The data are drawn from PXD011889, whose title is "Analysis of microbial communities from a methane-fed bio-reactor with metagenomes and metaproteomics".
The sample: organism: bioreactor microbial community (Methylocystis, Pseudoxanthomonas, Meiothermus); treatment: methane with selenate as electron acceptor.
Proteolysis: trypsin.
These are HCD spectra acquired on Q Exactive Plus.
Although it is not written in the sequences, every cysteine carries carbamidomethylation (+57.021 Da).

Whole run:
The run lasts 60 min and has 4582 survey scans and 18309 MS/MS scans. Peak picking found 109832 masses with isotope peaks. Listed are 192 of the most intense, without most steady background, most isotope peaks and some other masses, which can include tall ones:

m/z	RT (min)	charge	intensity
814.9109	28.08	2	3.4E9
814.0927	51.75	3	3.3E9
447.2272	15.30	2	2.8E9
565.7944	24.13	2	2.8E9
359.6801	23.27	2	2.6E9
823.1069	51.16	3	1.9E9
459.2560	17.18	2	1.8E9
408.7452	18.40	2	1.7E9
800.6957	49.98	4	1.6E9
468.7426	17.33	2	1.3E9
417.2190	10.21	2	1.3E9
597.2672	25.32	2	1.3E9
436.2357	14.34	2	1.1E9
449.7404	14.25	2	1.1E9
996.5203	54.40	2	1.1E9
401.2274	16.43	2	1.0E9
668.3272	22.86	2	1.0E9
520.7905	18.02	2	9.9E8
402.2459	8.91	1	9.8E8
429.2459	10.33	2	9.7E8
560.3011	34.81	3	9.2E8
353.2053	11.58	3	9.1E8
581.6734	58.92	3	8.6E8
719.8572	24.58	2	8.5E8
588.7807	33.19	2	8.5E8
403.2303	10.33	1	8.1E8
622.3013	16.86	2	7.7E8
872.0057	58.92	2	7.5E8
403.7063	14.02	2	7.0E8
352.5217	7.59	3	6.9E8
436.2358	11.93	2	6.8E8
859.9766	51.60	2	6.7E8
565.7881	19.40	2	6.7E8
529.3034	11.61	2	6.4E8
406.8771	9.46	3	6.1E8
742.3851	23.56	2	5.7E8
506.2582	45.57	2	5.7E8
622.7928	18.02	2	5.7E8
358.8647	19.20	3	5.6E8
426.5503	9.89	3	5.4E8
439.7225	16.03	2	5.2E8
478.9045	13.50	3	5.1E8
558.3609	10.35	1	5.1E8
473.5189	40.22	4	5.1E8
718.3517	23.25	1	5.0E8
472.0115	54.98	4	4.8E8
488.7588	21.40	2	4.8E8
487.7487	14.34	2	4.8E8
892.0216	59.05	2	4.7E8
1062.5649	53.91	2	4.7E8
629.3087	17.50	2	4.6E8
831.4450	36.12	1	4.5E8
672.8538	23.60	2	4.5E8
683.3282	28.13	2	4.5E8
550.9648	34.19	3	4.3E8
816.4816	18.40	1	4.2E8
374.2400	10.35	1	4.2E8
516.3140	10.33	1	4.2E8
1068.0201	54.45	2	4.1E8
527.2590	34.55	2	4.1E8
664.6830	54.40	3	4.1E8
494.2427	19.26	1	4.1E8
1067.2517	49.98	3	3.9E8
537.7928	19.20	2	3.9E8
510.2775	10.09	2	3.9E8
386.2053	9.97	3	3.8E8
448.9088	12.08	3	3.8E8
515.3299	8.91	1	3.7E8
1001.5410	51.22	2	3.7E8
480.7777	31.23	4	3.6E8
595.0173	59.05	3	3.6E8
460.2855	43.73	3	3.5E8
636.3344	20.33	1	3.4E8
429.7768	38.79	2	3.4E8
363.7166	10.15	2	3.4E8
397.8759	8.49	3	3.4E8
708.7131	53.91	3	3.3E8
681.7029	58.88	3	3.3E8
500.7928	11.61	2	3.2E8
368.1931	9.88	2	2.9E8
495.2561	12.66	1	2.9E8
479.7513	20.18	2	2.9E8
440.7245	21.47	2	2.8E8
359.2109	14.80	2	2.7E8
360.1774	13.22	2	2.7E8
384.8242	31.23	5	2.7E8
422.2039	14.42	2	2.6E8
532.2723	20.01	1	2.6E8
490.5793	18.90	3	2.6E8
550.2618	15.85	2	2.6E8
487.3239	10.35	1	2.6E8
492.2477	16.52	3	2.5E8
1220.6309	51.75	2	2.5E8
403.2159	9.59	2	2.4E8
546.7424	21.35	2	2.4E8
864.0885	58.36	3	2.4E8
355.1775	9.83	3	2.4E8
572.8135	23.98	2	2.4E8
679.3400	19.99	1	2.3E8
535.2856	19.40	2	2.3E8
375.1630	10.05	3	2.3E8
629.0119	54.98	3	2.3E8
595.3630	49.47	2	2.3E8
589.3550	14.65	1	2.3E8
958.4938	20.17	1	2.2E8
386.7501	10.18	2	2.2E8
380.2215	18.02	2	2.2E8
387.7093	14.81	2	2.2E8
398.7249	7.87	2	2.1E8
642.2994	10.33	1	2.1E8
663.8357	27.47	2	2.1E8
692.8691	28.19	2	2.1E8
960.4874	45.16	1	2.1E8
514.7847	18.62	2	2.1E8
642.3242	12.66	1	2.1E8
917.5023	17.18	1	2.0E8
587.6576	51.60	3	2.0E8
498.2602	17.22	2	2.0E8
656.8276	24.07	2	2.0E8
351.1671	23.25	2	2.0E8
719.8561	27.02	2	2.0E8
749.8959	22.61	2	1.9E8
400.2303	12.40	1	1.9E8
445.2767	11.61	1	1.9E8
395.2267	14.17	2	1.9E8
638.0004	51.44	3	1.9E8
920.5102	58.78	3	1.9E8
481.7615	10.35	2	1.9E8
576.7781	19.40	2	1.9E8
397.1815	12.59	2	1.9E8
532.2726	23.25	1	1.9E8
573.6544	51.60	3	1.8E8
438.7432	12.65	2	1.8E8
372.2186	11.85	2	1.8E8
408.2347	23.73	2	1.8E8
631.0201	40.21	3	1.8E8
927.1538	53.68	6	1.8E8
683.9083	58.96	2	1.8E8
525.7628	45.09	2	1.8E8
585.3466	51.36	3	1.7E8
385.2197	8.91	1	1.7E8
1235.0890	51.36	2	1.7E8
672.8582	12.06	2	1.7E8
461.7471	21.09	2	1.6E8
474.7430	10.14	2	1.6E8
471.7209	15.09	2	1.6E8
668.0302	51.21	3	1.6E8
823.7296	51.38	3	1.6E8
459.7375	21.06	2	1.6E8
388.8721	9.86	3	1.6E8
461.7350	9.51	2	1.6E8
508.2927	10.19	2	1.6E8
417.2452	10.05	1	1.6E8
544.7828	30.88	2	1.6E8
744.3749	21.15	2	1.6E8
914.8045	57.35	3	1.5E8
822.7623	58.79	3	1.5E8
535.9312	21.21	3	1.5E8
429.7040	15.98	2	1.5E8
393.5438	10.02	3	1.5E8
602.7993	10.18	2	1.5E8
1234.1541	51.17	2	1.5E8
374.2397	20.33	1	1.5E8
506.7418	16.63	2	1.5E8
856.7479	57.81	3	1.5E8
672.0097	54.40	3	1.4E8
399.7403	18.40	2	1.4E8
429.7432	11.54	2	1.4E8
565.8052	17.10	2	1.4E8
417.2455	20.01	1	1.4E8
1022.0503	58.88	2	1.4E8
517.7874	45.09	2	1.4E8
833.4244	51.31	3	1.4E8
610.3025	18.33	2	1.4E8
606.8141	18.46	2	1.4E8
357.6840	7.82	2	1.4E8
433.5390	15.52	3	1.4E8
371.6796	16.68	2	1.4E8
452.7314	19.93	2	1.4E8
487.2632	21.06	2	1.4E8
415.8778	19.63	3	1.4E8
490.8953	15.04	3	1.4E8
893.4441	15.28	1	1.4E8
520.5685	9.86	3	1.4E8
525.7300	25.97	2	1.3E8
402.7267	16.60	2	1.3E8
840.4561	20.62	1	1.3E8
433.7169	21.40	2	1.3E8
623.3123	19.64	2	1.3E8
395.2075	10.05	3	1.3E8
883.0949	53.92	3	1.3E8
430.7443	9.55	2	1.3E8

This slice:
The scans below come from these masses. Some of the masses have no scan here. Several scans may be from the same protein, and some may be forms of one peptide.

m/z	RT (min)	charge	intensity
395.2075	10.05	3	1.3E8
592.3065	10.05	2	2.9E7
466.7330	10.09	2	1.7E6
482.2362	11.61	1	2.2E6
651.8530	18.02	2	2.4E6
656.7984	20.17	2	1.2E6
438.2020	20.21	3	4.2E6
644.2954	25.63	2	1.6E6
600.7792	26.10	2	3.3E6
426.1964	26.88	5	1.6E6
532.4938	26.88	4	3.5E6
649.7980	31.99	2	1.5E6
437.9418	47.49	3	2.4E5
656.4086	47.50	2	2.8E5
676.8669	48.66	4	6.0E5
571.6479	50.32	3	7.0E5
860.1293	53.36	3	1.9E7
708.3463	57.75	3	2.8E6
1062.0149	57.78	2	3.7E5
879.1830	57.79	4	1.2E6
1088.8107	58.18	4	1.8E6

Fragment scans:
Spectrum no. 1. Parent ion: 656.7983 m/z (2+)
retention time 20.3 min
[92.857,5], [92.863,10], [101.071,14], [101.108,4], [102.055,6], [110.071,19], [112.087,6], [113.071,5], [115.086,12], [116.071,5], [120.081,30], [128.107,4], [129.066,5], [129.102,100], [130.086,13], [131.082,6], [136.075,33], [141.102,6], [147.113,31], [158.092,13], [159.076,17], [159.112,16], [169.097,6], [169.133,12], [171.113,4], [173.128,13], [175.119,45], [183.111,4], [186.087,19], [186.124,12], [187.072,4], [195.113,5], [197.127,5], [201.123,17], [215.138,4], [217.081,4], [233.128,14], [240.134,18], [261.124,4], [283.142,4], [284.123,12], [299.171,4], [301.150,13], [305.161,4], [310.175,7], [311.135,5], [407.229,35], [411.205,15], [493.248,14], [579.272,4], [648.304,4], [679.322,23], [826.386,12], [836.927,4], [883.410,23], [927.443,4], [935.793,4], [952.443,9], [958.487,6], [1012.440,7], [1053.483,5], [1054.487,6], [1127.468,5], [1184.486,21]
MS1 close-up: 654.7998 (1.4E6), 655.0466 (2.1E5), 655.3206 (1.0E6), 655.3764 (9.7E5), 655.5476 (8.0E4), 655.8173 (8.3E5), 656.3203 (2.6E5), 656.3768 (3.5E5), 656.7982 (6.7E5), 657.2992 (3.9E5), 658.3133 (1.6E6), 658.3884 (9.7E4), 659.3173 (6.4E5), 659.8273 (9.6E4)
What it could be:
- KGDEGFGEGNFR [0.99]
From: 4-hydroxyphenylpyruvate dioxygenase (LMG27198_08750, A0A9W6LQW1, Methylocystis echinoides)
Peak assignments:
* 101.108 = a1
* 102.055 = immonium E
* 112.087 = immonium R-NH3
* 120.081 = immonium F
* 158.092 = y1-NH3
* 169.097 = b2-NH3
* 175.119 = y1
* 186.124 = b2
* 283.142 = b3-H2O
* 284.123 = b3-NH3
* 301.150 = b3
* 305.161 = y2-NH3
* 493.248 = y4
* 679.322 = y6
* 826.386 = y7
* 883.410 = y8
* 1012.440 = y9
* 1127.468 = y10
* 1184.486 = y11

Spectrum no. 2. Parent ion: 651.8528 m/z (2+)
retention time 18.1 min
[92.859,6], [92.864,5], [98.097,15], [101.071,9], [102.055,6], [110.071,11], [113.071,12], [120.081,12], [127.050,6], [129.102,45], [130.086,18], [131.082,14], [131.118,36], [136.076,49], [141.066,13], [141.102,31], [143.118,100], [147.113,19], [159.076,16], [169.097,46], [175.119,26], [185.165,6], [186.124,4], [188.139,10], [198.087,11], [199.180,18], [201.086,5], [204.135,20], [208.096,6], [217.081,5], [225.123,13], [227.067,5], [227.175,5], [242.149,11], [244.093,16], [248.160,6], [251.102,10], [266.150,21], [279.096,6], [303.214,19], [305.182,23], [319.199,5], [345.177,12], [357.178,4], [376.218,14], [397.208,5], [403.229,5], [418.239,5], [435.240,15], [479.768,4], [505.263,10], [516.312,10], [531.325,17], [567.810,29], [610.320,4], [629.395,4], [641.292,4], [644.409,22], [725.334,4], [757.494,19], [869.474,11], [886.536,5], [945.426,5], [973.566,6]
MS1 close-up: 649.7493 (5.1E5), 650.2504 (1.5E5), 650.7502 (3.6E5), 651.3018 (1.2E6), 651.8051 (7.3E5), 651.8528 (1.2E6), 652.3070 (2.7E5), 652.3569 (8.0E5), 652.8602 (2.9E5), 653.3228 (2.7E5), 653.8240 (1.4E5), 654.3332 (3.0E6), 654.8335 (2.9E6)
What it could be:
- GTGNSEIILDRK [0.99]
From: Transcription termination factor Rho (rho, A0A9W6GQX9, Methylocystis echinoides)
Peak assignments:
* 102.055 = immonium E
* 129.102 = y1-H2O
* 130.086 = y1-NH3
* 131.082 = a2
* 141.066 = b2-H2O
* 147.113 = y1
* 159.076 = b2
* 198.087 = b3-H2O
* 303.214 = y2
* 418.239 = y3
* 531.325 = y4
* 641.292 = b7-H2O
* 644.409 = y5
* 757.494 = y6
* 886.536 = y7
* 973.566 = y8

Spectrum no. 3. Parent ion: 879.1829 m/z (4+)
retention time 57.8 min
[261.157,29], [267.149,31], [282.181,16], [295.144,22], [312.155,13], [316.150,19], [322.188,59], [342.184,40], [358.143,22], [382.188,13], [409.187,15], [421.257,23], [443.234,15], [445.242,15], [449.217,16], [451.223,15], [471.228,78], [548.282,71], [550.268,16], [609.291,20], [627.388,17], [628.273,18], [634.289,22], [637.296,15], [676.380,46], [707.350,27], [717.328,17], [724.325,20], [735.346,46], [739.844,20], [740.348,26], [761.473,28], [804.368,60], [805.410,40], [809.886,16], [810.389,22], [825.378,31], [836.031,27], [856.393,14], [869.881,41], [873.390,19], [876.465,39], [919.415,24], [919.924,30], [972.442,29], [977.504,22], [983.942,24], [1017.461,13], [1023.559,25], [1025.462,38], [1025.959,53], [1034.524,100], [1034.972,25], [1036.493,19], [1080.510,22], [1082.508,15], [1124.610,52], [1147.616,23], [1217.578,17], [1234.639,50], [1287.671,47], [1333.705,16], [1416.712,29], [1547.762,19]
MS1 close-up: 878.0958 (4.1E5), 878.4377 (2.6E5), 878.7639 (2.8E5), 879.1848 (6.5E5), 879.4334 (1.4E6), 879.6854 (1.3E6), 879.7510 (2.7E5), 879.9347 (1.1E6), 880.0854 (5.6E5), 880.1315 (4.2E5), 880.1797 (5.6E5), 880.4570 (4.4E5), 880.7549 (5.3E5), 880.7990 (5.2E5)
What it could be:
- [-17.0265]-QIEPFHPTFHFNEMVETLVSLGTAEKPEFR [0.99]
From: Ferredoxin--NADP reductase (EHO51_13580, A0A3G8M7E5, Methylocystis rosea)
Peak assignments:
* 322.188 = y2
* 382.188 = int. PFH
* 445.242 = y12(3+)
* 451.223 = b4
* 548.282 = y4
* 609.291 = b10(2+)
* 676.380 = y5
* 707.350 = a6
* 717.328 = b6-H2O
* 735.346 = b6
* 739.844 = b12(2+)
* 740.348 = b12(2+)+i
* 804.368 = b13(2+)
* 805.410 = y6
* 869.881 = b14(2+)
* 876.465 = y7
* 919.415 = b15(2+)
* 919.924 = b15(2+)+i
* 977.504 = y8
* 983.942 = b16(2+)
* 1025.462 = b17-H2O(2+)
* 1025.959 = b17-NH3(2+)
* 1034.524 = y9
* 1080.510 = b9
* 1082.508 = b18-NH3(2+)
* 1147.616 = y10
* 1217.578 = b10
* 1234.639 = y11
* 1333.705 = y12

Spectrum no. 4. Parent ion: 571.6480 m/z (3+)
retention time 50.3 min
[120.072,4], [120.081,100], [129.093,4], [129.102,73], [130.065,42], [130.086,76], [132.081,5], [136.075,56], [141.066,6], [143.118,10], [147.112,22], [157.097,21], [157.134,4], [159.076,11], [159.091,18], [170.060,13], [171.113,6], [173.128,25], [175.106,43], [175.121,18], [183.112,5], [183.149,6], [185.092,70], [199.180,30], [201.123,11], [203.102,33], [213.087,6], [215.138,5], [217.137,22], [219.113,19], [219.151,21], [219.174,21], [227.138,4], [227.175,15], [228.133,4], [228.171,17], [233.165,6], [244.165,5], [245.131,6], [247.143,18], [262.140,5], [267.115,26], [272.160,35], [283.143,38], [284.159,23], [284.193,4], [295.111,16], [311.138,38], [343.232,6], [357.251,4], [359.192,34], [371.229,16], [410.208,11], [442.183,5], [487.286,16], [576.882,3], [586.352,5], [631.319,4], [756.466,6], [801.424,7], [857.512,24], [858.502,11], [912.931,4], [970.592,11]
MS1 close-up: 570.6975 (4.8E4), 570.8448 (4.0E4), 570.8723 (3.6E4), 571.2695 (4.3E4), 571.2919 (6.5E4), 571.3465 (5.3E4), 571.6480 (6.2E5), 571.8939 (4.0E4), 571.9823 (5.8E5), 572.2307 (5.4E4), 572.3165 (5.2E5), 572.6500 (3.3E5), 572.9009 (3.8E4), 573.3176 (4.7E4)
What it could be:
- TTVFYMITGLVKPDK [0.99]
From: Lipopolysaccharide export system ATP-binding protein LptB (lptB, A0A3G8M760, Methylocystis rosea)
Peak assignments:
* 120.081 = immonium F
* 129.102 = y1-H2O
* 130.086 = y1-NH3
* 136.075 = immonium Y
* 141.066 = int. TG-H2O
* 143.118 = int. GL-CO
* 147.112 = y1
* 159.076 = int. TG
* 171.113 = int. GL
* 173.128 = int. TV-CO
* 175.106 = a2
* 183.112 = int. TV-H2O
* 185.092 = b2-H2O
* 201.123 = int. TV
* 203.102 = b2
* 213.087 = int. PD
* 215.138 = int. IT
* 217.137 = int. MI-CO
* 228.171 = int. VK
* 245.131 = int. MI
* 247.143 = int. VF
* 262.140 = y2
* 267.115 = int. YM-CO
* 272.160 = int. ITG
* 283.143 = int. FY-CO
* 284.159 = b3-H2O
* 295.111 = int. YM
* 311.138 = int. FY
* 359.192 = y3
* 371.229 = int. TGLV
* 410.208 = int. VFY
* 487.286 = y4
* 586.352 = y5
* 756.466 = y7
* 857.512 = y8
* 970.592 = y9

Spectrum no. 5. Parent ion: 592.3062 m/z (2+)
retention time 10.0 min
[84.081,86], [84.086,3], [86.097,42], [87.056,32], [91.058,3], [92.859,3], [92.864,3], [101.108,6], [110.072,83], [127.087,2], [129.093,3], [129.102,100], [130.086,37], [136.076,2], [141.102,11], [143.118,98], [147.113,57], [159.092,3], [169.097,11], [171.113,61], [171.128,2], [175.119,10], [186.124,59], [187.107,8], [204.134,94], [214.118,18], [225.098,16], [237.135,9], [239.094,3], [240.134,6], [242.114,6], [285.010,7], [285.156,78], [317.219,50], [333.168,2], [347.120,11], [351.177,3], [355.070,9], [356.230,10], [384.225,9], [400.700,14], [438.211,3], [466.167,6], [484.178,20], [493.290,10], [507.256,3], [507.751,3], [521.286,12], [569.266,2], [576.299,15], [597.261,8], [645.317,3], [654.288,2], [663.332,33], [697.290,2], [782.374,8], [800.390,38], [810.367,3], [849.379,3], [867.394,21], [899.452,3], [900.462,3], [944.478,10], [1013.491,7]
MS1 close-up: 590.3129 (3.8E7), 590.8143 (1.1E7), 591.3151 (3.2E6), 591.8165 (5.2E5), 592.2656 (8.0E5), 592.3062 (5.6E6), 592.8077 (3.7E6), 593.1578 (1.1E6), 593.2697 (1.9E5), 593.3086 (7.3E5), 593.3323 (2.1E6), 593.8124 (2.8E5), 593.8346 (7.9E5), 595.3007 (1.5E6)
What it could be:
- AVNVHSSGDIGK [0.99]
From: Uncharacterized protein (LMG27198_27960, A0A9W6LSY2, Methylocystis echinoides)
Peak assignments:
* 84.081 = immonium K-NH3
* 86.097 = immonium L/I
* 87.056 = immonium N
* 101.108 = immonium K
* 110.072 = immonium H
* 129.102 = y1-H2O
* 130.086 = y1-NH3
* 143.118 = a2
* 147.113 = y1
* 171.113 = b2
* 186.124 = y2-H2O
* 187.107 = y2-NH3
* 204.134 = y2
* 214.118 = int. VN
* 225.098 = int. HS
* 237.135 = int. VH
* 285.156 = b3
* 317.219 = y3
* 347.120 = int. SSGD
* 351.177 = int. NVH
* 356.230 = a4
* 384.225 = b4
* 400.700 = y8(2+)
* 438.211 = int. NVHS
* 493.290 = a5
* 507.256 = y10(2+)
* 521.286 = b5
* 576.299 = y6
* 645.317 = y7-H2O
* 663.332 = y7
* 782.374 = y8-H2O
* 800.390 = y8
* 849.379 = b9-H2O
* 867.394 = b9
* 899.452 = y9
* 900.462 = y9+i

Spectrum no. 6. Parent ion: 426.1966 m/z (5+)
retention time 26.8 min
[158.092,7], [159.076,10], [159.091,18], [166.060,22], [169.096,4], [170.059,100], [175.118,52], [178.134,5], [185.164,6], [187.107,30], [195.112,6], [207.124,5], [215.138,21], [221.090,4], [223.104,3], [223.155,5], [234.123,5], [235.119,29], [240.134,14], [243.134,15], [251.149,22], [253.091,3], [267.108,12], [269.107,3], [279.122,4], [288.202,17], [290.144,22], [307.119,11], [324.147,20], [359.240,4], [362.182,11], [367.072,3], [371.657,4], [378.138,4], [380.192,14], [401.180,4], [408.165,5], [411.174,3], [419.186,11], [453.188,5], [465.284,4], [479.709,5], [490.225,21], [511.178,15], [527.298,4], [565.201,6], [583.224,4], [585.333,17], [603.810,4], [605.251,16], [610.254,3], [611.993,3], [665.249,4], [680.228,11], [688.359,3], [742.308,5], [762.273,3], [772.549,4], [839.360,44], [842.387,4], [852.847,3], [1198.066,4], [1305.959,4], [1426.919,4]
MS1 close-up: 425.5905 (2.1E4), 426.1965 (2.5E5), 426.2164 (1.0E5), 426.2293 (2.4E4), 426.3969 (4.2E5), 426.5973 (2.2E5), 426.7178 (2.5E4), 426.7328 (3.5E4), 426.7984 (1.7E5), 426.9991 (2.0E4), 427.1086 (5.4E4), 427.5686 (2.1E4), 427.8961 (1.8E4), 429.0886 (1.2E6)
What it could be:
- WHEEDVLEIHPHDAEDR [0.99]
From: a variant or close relative of Formate dehydrogenase subunit alpha (fdsA, A0A9W6LR54, Methylocystis echinoides)
Peak assignments:
* 158.092 = y1-NH3
* 159.091 = immonium W
* 175.118 = y1
* 290.144 = y2
* 324.147 = b2
* 362.182 = int. EIH-H2O
* 371.657 = y6(2+)
* 380.192 = int. EIH
* 401.180 = y3-H2O
* 411.174 = y7-H2O(2+)
* 419.186 = y3
* 453.188 = b3
* 479.709 = y8-H2O(2+)
* 490.225 = y4
* 511.178 = int. HEED
* 605.251 = y5
* 665.249 = int. PHDAED
* 742.308 = y6
* 839.360 = y7

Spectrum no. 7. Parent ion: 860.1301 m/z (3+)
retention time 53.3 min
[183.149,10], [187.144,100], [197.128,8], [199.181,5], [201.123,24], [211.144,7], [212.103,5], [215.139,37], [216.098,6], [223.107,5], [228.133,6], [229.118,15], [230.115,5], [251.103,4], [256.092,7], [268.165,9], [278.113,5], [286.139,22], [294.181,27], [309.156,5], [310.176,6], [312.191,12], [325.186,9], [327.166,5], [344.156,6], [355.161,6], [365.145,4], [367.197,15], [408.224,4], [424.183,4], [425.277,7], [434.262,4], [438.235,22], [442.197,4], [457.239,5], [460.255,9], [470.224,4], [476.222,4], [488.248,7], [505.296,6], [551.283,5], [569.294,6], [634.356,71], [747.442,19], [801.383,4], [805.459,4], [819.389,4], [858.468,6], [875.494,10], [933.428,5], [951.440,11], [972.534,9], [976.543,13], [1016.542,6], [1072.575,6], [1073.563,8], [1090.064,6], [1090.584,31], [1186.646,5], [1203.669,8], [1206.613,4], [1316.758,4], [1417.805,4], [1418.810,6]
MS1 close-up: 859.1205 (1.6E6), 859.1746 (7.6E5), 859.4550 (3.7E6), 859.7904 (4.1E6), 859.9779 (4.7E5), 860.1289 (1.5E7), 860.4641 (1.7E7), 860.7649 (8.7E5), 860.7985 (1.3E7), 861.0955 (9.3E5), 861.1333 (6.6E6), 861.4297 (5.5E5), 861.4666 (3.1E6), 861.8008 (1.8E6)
What it could be:
- DLGLFAN[+0.9840]LRPAICYPALADASSLK via the M+1 peak [0.45]
- DLGLFANLRPAICYPALADASSLK via the M+2 peak [0.25]
From: 3-isopropylmalate dehydrogenase (leuB, A0ABX6EIH5, Methylocystis rosea), if the peptide is right
Peak assignments, taking the likeliest candidate:
* 201.123 = a2
* 229.118 = b2
* 286.139 = b3
* 434.262 = y4
* 505.296 = y5
* 858.468 = y9-NH3
* 875.494 = y9
* 972.534 = y10
* 1016.542 = y19(2+)
* 1090.064 = y20(2+)

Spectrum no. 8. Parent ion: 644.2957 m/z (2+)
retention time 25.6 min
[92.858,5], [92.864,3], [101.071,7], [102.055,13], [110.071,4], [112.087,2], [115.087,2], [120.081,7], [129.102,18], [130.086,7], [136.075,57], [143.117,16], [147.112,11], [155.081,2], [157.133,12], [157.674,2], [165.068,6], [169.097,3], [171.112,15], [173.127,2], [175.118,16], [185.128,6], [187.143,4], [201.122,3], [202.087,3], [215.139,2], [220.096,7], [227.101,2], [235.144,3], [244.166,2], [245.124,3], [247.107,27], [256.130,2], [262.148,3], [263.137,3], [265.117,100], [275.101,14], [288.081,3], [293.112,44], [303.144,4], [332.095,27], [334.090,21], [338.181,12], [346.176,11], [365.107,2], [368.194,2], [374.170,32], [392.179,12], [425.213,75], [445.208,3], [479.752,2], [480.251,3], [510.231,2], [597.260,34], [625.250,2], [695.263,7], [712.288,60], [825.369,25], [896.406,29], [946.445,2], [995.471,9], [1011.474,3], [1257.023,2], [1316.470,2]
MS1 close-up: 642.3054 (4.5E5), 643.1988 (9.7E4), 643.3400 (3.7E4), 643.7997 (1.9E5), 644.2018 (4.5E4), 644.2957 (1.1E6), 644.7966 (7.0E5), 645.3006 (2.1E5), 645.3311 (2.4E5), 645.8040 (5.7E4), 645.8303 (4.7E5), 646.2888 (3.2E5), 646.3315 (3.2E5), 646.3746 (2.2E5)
What it could be:
- EYVAIN[+0.9840]GDYRS [0.99]
From: Arginine biosynthesis bifunctional protein ArgJ (argJ, A0A9W6GSB4, Methylocystis echinoides)
Peak assignments:
* 102.055 = a1
* 112.087 = immonium R-NH3
* 136.075 = immonium Y
* 143.117 = int. VA-CO
* 157.133 = int. AI-CO
* 171.112 = int. VA
* 185.128 = int. AI
* 235.144 = int. YV-CO
* 245.124 = y2-NH3
* 262.148 = y2
* 263.137 = int. YV
* 265.117 = a2
* 275.101 = b2-H2O
* 288.081 = int. N[+0.9840]GD
* 293.112 = b2
* 374.170 = b3-H2O
* 392.179 = b3
* 425.213 = y3
* 445.208 = b4-H2O
* 597.260 = y5
* 695.263 = y6-NH3
* 712.288 = y6
* 825.369 = y7
* 896.406 = y8
* 995.471 = y9

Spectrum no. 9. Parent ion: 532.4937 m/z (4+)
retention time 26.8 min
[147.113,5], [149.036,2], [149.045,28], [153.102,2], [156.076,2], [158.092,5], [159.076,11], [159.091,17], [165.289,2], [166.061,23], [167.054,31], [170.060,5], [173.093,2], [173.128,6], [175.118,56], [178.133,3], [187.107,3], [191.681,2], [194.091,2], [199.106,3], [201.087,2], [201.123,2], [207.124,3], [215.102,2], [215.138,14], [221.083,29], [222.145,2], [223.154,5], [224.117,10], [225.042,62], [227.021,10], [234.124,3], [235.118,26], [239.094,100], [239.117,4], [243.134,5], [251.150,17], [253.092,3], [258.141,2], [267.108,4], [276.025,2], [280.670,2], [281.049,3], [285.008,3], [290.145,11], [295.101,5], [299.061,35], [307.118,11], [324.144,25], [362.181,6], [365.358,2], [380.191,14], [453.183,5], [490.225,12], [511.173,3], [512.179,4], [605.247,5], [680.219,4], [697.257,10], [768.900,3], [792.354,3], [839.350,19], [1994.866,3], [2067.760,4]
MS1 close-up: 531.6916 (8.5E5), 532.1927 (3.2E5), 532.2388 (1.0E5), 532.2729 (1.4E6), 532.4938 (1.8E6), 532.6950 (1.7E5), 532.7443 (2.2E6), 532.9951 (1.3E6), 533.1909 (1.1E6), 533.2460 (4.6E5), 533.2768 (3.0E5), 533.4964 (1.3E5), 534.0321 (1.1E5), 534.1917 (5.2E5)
Same neutral mass as scan 6, at another charge and at about the same time. Shared peaks include that scan's b2, b3, y1, y2, y4, y5 and y7.
What it could be:
- WHEEDVLEIHPHDAEDR [0.99]
From: a variant or close relative of Formate dehydrogenase subunit alpha (fdsA, A0A9W6LR54, Methylocystis echinoides)
Peak assignments:
* 158.092 = y1-NH3
* 159.091 = immonium W
* 175.118 = y1
* 290.145 = y2
* 324.144 = b2
* 362.181 = int. EIH-H2O
* 380.191 = int. EIH
* 453.183 = b3
* 490.225 = y4
* 511.173 = int. HEED
* 605.247 = y5
* 697.257 = b5
* 839.350 = y7

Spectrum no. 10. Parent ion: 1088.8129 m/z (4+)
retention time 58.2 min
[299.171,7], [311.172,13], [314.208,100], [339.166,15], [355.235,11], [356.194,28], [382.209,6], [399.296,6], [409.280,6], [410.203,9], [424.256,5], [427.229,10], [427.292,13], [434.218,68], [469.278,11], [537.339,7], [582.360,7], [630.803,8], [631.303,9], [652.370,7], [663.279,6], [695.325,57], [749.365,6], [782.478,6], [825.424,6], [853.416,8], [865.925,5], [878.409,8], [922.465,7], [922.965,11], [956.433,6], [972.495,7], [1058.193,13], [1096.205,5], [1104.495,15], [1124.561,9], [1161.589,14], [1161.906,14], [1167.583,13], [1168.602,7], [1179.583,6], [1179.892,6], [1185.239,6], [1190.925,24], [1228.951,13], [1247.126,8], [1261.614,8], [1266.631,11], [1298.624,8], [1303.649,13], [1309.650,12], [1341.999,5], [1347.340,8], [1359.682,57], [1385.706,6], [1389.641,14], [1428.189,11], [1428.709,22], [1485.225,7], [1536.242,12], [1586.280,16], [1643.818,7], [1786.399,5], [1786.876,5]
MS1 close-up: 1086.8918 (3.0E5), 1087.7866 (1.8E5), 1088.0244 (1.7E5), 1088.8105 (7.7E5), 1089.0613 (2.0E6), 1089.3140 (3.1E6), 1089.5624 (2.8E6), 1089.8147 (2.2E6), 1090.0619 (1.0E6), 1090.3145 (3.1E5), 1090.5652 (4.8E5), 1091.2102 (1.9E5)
What it could be:
- TVLLQNIAQSITTNHPECYLIVLLIDERPEEVTDMQR [0.90]
From: Transcription termination factor Rho (rho, A0A9W6GQX9, Methylocystis echinoides)
Peak assignments:
* 299.171 = int. NIA
* 314.208 = b3
* 355.235 = int. LLQ
* 356.194 = int. LQN
* 399.296 = a4
* 409.280 = b4-H2O
* 427.229 = int. QNIA
* 427.292 = b4
* 434.218 = y3
* 469.278 = int. LLQN
* 537.339 = b5-H2O
* 630.803 = y10(2+)
* 631.303 = y10(2+)+i
* 652.370 = b6-NH3
* 663.279 = int. PECYL
* 695.325 = y11(2+)
* 749.365 = y6
* 782.478 = b7
* 865.925 = y14(2+)
* 878.409 = y7
* 922.465 = y15(2+)
* 922.965 = y15(2+)+i
* 1104.495 = y9
* 1124.561 = y28(3+)
* 1190.925 = y30(3+)
* 1266.631 = y32(3+)
* 1359.682 = y22(2+)
* 1389.641 = y11
* 1485.225 = y24(2+)
* 1586.280 = y26(2+)

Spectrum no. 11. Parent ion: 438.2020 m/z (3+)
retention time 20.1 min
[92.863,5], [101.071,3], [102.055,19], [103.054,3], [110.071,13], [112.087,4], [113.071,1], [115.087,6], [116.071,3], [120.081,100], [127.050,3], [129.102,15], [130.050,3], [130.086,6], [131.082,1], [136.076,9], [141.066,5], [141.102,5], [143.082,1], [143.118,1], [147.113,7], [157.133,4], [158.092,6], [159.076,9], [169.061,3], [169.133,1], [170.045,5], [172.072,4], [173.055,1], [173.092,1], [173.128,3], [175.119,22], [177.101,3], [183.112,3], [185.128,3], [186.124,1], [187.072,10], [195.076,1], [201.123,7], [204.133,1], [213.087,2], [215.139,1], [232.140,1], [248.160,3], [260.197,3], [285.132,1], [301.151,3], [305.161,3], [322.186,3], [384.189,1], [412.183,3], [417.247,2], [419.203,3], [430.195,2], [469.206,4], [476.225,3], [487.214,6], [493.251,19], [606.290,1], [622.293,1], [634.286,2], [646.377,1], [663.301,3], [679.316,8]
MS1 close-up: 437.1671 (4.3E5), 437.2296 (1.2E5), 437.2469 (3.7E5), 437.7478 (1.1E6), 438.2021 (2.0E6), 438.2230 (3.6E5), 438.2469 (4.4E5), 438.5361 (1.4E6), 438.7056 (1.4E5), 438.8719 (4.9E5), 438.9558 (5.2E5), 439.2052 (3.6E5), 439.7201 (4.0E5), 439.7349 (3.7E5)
The same neutral mass as scan 1, at another charge and at about the same time. Recurring here: scan 1's b2, b3, y1, y4 and y6.
What it could be:
- KGDEGFGEGNFR [0.99]
From: 4-hydroxyphenylpyruvate dioxygenase (LMG27198_08750, A0A9W6LQW1, Methylocystis echinoides)
Peak assignments:
* 102.055 = immonium E
* 112.087 = immonium R-NH3
* 120.081 = immonium F
* 158.092 = y1-NH3
* 159.076 = int. EG-CO
* 169.061 = int. EG-H2O
* 172.072 = int. GN
* 173.055 = int. GD
* 175.119 = y1
* 186.124 = b2
* 187.072 = int. EG
* 301.151 = b3
* 305.161 = y2-NH3
* 322.186 = y2
* 412.183 = b4-H2O
* 419.203 = y3-NH3
* 430.195 = b4
* 469.206 = b5-H2O
* 476.225 = y4-NH3
* 487.214 = b5
* 493.251 = y4
* 606.290 = a6
* 622.293 = y5
* 634.286 = b6
* 679.316 = y6

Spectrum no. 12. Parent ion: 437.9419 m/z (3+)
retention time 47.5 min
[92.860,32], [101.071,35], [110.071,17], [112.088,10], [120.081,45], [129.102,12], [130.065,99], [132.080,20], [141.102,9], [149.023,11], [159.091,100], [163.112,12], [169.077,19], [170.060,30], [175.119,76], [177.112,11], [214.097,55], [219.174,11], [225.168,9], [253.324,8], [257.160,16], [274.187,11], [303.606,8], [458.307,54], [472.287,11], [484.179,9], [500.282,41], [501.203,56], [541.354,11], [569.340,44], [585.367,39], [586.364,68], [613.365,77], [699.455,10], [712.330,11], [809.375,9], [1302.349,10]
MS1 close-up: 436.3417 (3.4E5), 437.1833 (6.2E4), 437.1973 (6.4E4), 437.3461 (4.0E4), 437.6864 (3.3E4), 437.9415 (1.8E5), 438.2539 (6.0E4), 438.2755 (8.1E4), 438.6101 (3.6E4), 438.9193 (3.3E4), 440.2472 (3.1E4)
What it could be:
- RLETLLQALVR [0.99]
From: Rrf2 family transcriptional regulator (LMG27198_28840, A0A9W6LSW2, Methylocystis echinoides)
Peak assignments:
* 101.071 = immonium Q
* 112.088 = immonium R-NH3
* 175.119 = y1
* 257.160 = y2-NH3
* 274.187 = y2
* 458.307 = y4
* 472.287 = a4
* 500.282 = b4
* 569.340 = y5-NH3
* 585.367 = a5
* 586.364 = y5
* 613.365 = b5
* 699.455 = y6

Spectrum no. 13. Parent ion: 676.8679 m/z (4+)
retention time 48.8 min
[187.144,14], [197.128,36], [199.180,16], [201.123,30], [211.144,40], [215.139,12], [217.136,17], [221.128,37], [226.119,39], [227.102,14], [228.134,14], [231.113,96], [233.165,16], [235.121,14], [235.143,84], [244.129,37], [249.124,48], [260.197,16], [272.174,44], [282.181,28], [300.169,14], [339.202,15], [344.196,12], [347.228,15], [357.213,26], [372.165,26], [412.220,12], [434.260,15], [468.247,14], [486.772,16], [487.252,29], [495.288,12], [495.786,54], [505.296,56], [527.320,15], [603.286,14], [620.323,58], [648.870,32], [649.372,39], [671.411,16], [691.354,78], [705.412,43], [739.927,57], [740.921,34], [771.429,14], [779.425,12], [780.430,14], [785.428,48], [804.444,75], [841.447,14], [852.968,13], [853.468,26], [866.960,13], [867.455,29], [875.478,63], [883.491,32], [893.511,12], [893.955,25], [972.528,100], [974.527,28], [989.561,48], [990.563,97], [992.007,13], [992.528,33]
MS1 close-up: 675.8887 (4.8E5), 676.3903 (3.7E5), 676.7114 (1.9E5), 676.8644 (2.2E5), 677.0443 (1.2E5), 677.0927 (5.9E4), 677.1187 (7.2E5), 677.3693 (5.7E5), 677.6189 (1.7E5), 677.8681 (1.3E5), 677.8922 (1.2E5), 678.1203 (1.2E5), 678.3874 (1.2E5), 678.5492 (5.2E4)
What it could be:
- KDLGLFANLRPAICYPALADASSLK [0.99]
From: 3-isopropylmalate dehydrogenase (leuB, A0ABX6EIH5, Methylocystis rosea)
Peak assignments:
* 226.119 = b2-H2O
* 227.102 = b2-NH3
* 244.129 = b2
* 260.197 = y2
* 282.181 = int. PAI
* 339.202 = b3-H2O
* 347.228 = y3
* 357.213 = b3
* 434.260 = y4
* 468.247 = int. PALAD
* 486.772 = b9(2+)
* 505.296 = y5
* 527.320 = b5
* 620.323 = y6
* 648.870 = b12(2+)
* 649.372 = b12(2+)+i
* 691.354 = y7
* 705.412 = b13(2+)
* 785.428 = b14(2+)
* 804.444 = y8
* 841.447 = b8-H2O
* 866.960 = b15(2+)
* 875.478 = y9
* 972.528 = y10

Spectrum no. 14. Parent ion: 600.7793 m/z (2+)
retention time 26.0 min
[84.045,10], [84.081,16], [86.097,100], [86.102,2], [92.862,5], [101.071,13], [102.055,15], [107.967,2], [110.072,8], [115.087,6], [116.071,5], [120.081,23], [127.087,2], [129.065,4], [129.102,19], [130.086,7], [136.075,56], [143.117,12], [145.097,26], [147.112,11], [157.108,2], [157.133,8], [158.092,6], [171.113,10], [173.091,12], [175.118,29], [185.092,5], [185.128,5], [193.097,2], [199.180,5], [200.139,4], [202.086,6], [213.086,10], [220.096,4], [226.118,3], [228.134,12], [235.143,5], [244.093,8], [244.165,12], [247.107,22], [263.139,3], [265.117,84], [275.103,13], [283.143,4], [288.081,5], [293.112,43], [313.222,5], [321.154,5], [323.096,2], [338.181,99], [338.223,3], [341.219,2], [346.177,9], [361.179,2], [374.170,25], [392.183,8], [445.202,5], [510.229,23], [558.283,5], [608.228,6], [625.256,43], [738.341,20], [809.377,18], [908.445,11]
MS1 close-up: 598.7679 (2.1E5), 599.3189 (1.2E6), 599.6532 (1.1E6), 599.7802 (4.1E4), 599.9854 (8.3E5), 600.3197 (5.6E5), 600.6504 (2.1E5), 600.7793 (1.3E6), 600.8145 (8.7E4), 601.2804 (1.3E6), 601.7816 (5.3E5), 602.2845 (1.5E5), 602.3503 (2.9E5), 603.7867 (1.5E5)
Against scan 8, the neutral mass is about 87.03 Da lighter. Shared peaks include scan 8's b2 and b3. Moved by the same mass: scan 8's y2 to 175.118 (y1 here), y3 to 338.181 (y2 here), y5 to 510.229 (y4 here), y6 to 625.256 (y5 here), y7 to 738.341 (y6 here).
What it could be:
- EYVAIN[+0.9840]GDYR [0.99]
From: Arginine biosynthesis bifunctional protein ArgJ (argJ, A0A9W6GSB4, Methylocystis echinoides)
Peak assignments:
* 84.045 = immonium E-H2O
* 86.097 = immonium L/I
* 102.055 = a1
* 136.075 = immonium Y
* 143.117 = int. VA-CO
* 157.108 = y1-H2O
* 157.133 = int. AI-CO
* 158.092 = y1-NH3
* 171.113 = int. VA
* 175.118 = y1
* 185.128 = int. AI
* 235.143 = int. YV-CO
* 263.139 = int. YV
* 265.117 = a2
* 275.103 = b2-H2O
* 288.081 = int. N[+0.9840]GD
* 293.112 = b2
* 321.154 = y2-NH3
* 338.181 = y2
* 374.170 = b3-H2O
* 392.183 = b3
* 445.202 = b4-H2O
* 510.229 = y4
* 608.228 = y5-NH3
* 625.256 = y5
* 738.341 = y6
* 809.377 = y7
* 908.445 = y8

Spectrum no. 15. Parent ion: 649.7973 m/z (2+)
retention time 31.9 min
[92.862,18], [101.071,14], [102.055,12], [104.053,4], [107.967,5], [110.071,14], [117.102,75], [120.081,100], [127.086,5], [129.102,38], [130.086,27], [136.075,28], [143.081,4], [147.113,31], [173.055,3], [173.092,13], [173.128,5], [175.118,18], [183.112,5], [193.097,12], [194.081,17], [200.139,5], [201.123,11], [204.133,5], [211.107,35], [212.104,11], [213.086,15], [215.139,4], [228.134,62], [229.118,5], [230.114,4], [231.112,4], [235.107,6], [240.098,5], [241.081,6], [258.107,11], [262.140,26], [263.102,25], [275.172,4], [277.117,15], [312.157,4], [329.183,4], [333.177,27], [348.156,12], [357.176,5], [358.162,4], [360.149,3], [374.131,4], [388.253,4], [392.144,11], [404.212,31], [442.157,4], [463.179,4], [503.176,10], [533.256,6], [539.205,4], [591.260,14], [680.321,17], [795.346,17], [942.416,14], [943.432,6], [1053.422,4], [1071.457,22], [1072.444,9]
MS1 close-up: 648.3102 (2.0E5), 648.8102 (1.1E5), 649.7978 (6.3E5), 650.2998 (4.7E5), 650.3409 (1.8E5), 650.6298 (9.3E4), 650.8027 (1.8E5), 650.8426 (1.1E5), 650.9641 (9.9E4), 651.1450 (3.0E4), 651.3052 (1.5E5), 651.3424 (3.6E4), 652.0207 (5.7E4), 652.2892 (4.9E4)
What it could be:
- VQEFDFEAADK [0.99]
From: Ribonuclease E (rne, A0A9W6GXF8, Methylocystis echinoides)
Peak assignments:
* 101.071 = immonium Q
* 102.055 = immonium E
* 120.081 = immonium F
* 129.102 = y1-H2O
* 130.086 = y1-NH3
* 143.081 = int. AA
* 147.113 = y1
* 200.139 = a2
* 211.107 = b2-NH3
* 228.134 = b2
* 230.114 = int. QE-CO
* 235.107 = int. FD-CO
* 240.098 = int. QE-H2O
* 258.107 = int. QE
* 262.140 = y2
* 263.102 = int. FD
* 277.117 = int. EF
* 329.183 = a3
* 333.177 = y3
* 348.156 = int. FEA
* 357.176 = b3
* 374.131 = int. EFD-H2O
* 392.144 = int. EFD
* 404.212 = y4
* 463.179 = int. DFEA
* 533.256 = y5
* 591.260 = y10-H2O(2+)
* 680.321 = y6
* 795.346 = y7
* 942.416 = y8
* 1071.457 = y9

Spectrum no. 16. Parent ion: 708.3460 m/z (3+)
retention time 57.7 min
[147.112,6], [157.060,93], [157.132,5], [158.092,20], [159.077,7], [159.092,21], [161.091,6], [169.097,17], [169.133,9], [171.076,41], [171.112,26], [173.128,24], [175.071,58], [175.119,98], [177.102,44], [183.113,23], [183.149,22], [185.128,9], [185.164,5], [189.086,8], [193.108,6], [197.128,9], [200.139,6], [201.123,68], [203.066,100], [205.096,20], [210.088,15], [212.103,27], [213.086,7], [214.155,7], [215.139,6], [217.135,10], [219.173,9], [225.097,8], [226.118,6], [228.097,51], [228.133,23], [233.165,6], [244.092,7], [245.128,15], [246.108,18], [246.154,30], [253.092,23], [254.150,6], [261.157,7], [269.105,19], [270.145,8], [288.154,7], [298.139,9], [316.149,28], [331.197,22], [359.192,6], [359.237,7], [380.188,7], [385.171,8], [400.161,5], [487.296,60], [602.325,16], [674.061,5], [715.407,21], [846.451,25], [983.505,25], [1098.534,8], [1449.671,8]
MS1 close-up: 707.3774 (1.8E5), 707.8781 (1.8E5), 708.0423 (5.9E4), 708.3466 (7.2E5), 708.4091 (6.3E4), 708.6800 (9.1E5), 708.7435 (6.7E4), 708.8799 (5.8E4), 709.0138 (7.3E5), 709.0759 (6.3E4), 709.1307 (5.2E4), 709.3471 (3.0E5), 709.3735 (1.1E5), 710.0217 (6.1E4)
What it could be:
- SDISTGIGFFDHMLDQIAR [0.99]
From: Imidazoleglycerol-phosphate dehydratase (hisB, A0A9W6GSS8, Methylocystis echinoides)
Peak assignments:
* 158.092 = y1-NH3
* 175.071 = a2
* 175.119 = y1
* 203.066 = b2
* 228.097 = int. STG-H2O
* 228.133 = int. GIG
* 246.108 = int. STG
* 246.154 = y2
* 288.154 = a3
* 298.139 = b3-H2O
* 316.149 = b3
* 359.192 = int. ISTG
* 359.237 = y3
* 385.171 = b4-H2O
* 400.161 = int. FDH
* 487.296 = y4
* 602.325 = y5
* 715.407 = y6
* 846.451 = y7
* 983.505 = y8
* 1098.534 = y9
* 1449.671 = y12

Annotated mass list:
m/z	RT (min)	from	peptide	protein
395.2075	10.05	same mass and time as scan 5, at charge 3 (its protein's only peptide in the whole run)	AVNVHSSGDIGK	Uncharacterized protein (A0A9W6LSY2) (rests on one peptide)
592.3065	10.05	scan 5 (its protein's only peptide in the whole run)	AVNVHSSGDIGK	Uncharacterized protein (A0A9W6LSY2) (rests on one peptide)
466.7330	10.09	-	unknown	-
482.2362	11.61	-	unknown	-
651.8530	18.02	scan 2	GTGNSEIILDRK	rho
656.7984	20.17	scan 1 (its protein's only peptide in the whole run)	KGDEGFGEGNFR	4-hydroxyphenylpyruvate dioxygenase (A0A9W6LQW1) (rests on one peptide)
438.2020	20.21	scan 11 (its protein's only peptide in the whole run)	KGDEGFGEGNFR	4-hydroxyphenylpyruvate dioxygenase (A0A9W6LQW1) (rests on one peptide)
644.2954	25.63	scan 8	EYVAIN[+0.9840]GDYRS	argJ
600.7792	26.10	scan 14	EYVAIN[+0.9840]GDYR	argJ
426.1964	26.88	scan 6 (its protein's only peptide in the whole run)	WHEEDVLEIHPHDAEDR	a variant or close relative of fdsA (rests on one peptide)
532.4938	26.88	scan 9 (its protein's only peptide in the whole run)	WHEEDVLEIHPHDAEDR	a variant or close relative of fdsA (rests on one peptide)
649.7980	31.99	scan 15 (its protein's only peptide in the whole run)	VQEFDFEAADK	rne (rests on one peptide)
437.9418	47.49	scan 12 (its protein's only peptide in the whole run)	RLETLLQALVR	Rrf2 family transcriptional regulator (A0A9W6LSW2) (rests on one peptide)
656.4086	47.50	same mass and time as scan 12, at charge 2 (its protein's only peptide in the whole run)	RLETLLQALVR	Rrf2 family transcriptional regulator (A0A9W6LSW2) (rests on one peptide)
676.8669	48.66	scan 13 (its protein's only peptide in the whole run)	KDLGLFANLRPAICYPALADASSLK	leuB (rests on one peptide)
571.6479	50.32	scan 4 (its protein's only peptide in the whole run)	TTVFYMITGLVKPDK	lptB (rests on one peptide)
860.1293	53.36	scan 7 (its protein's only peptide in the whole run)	DLGLFAN[+0.9840]LRPAICYPALADASSLK via the M+1 peak (only a guess)	leuB, if the peptide is right (rests on one peptide)
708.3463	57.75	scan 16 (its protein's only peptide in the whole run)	SDISTGIGFFDHMLDQIAR	hisB (rests on one peptide)
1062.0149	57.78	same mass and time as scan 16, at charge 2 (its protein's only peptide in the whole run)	SDISTGIGFFDHMLDQIAR	hisB (rests on one peptide)
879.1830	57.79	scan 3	[-17.0265]-QIEPFHPTFHFNEMVETLVSLGTAEKPEFR	Ferredoxin--NADP reductase (A0A3G8M7E5)
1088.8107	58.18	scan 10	TVLLQNIAQSITTNHPECYLIVLLIDERPEEVTDMQR	rho

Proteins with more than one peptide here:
- Scans 2 and 10: 2 peptides of Transcription termination factor Rho (rho, A0A9W6GQX9, Methylocystis echinoides). These scans cover residues 188-224 and 340-351 of its 422 residues.
- Scans 8 and 14: 2 peptides of Arginine biosynthesis bifunctional protein ArgJ (argJ, A0A9W6GSB4, Methylocystis echinoides). These scans cover residues 405-415 of its 415 residues.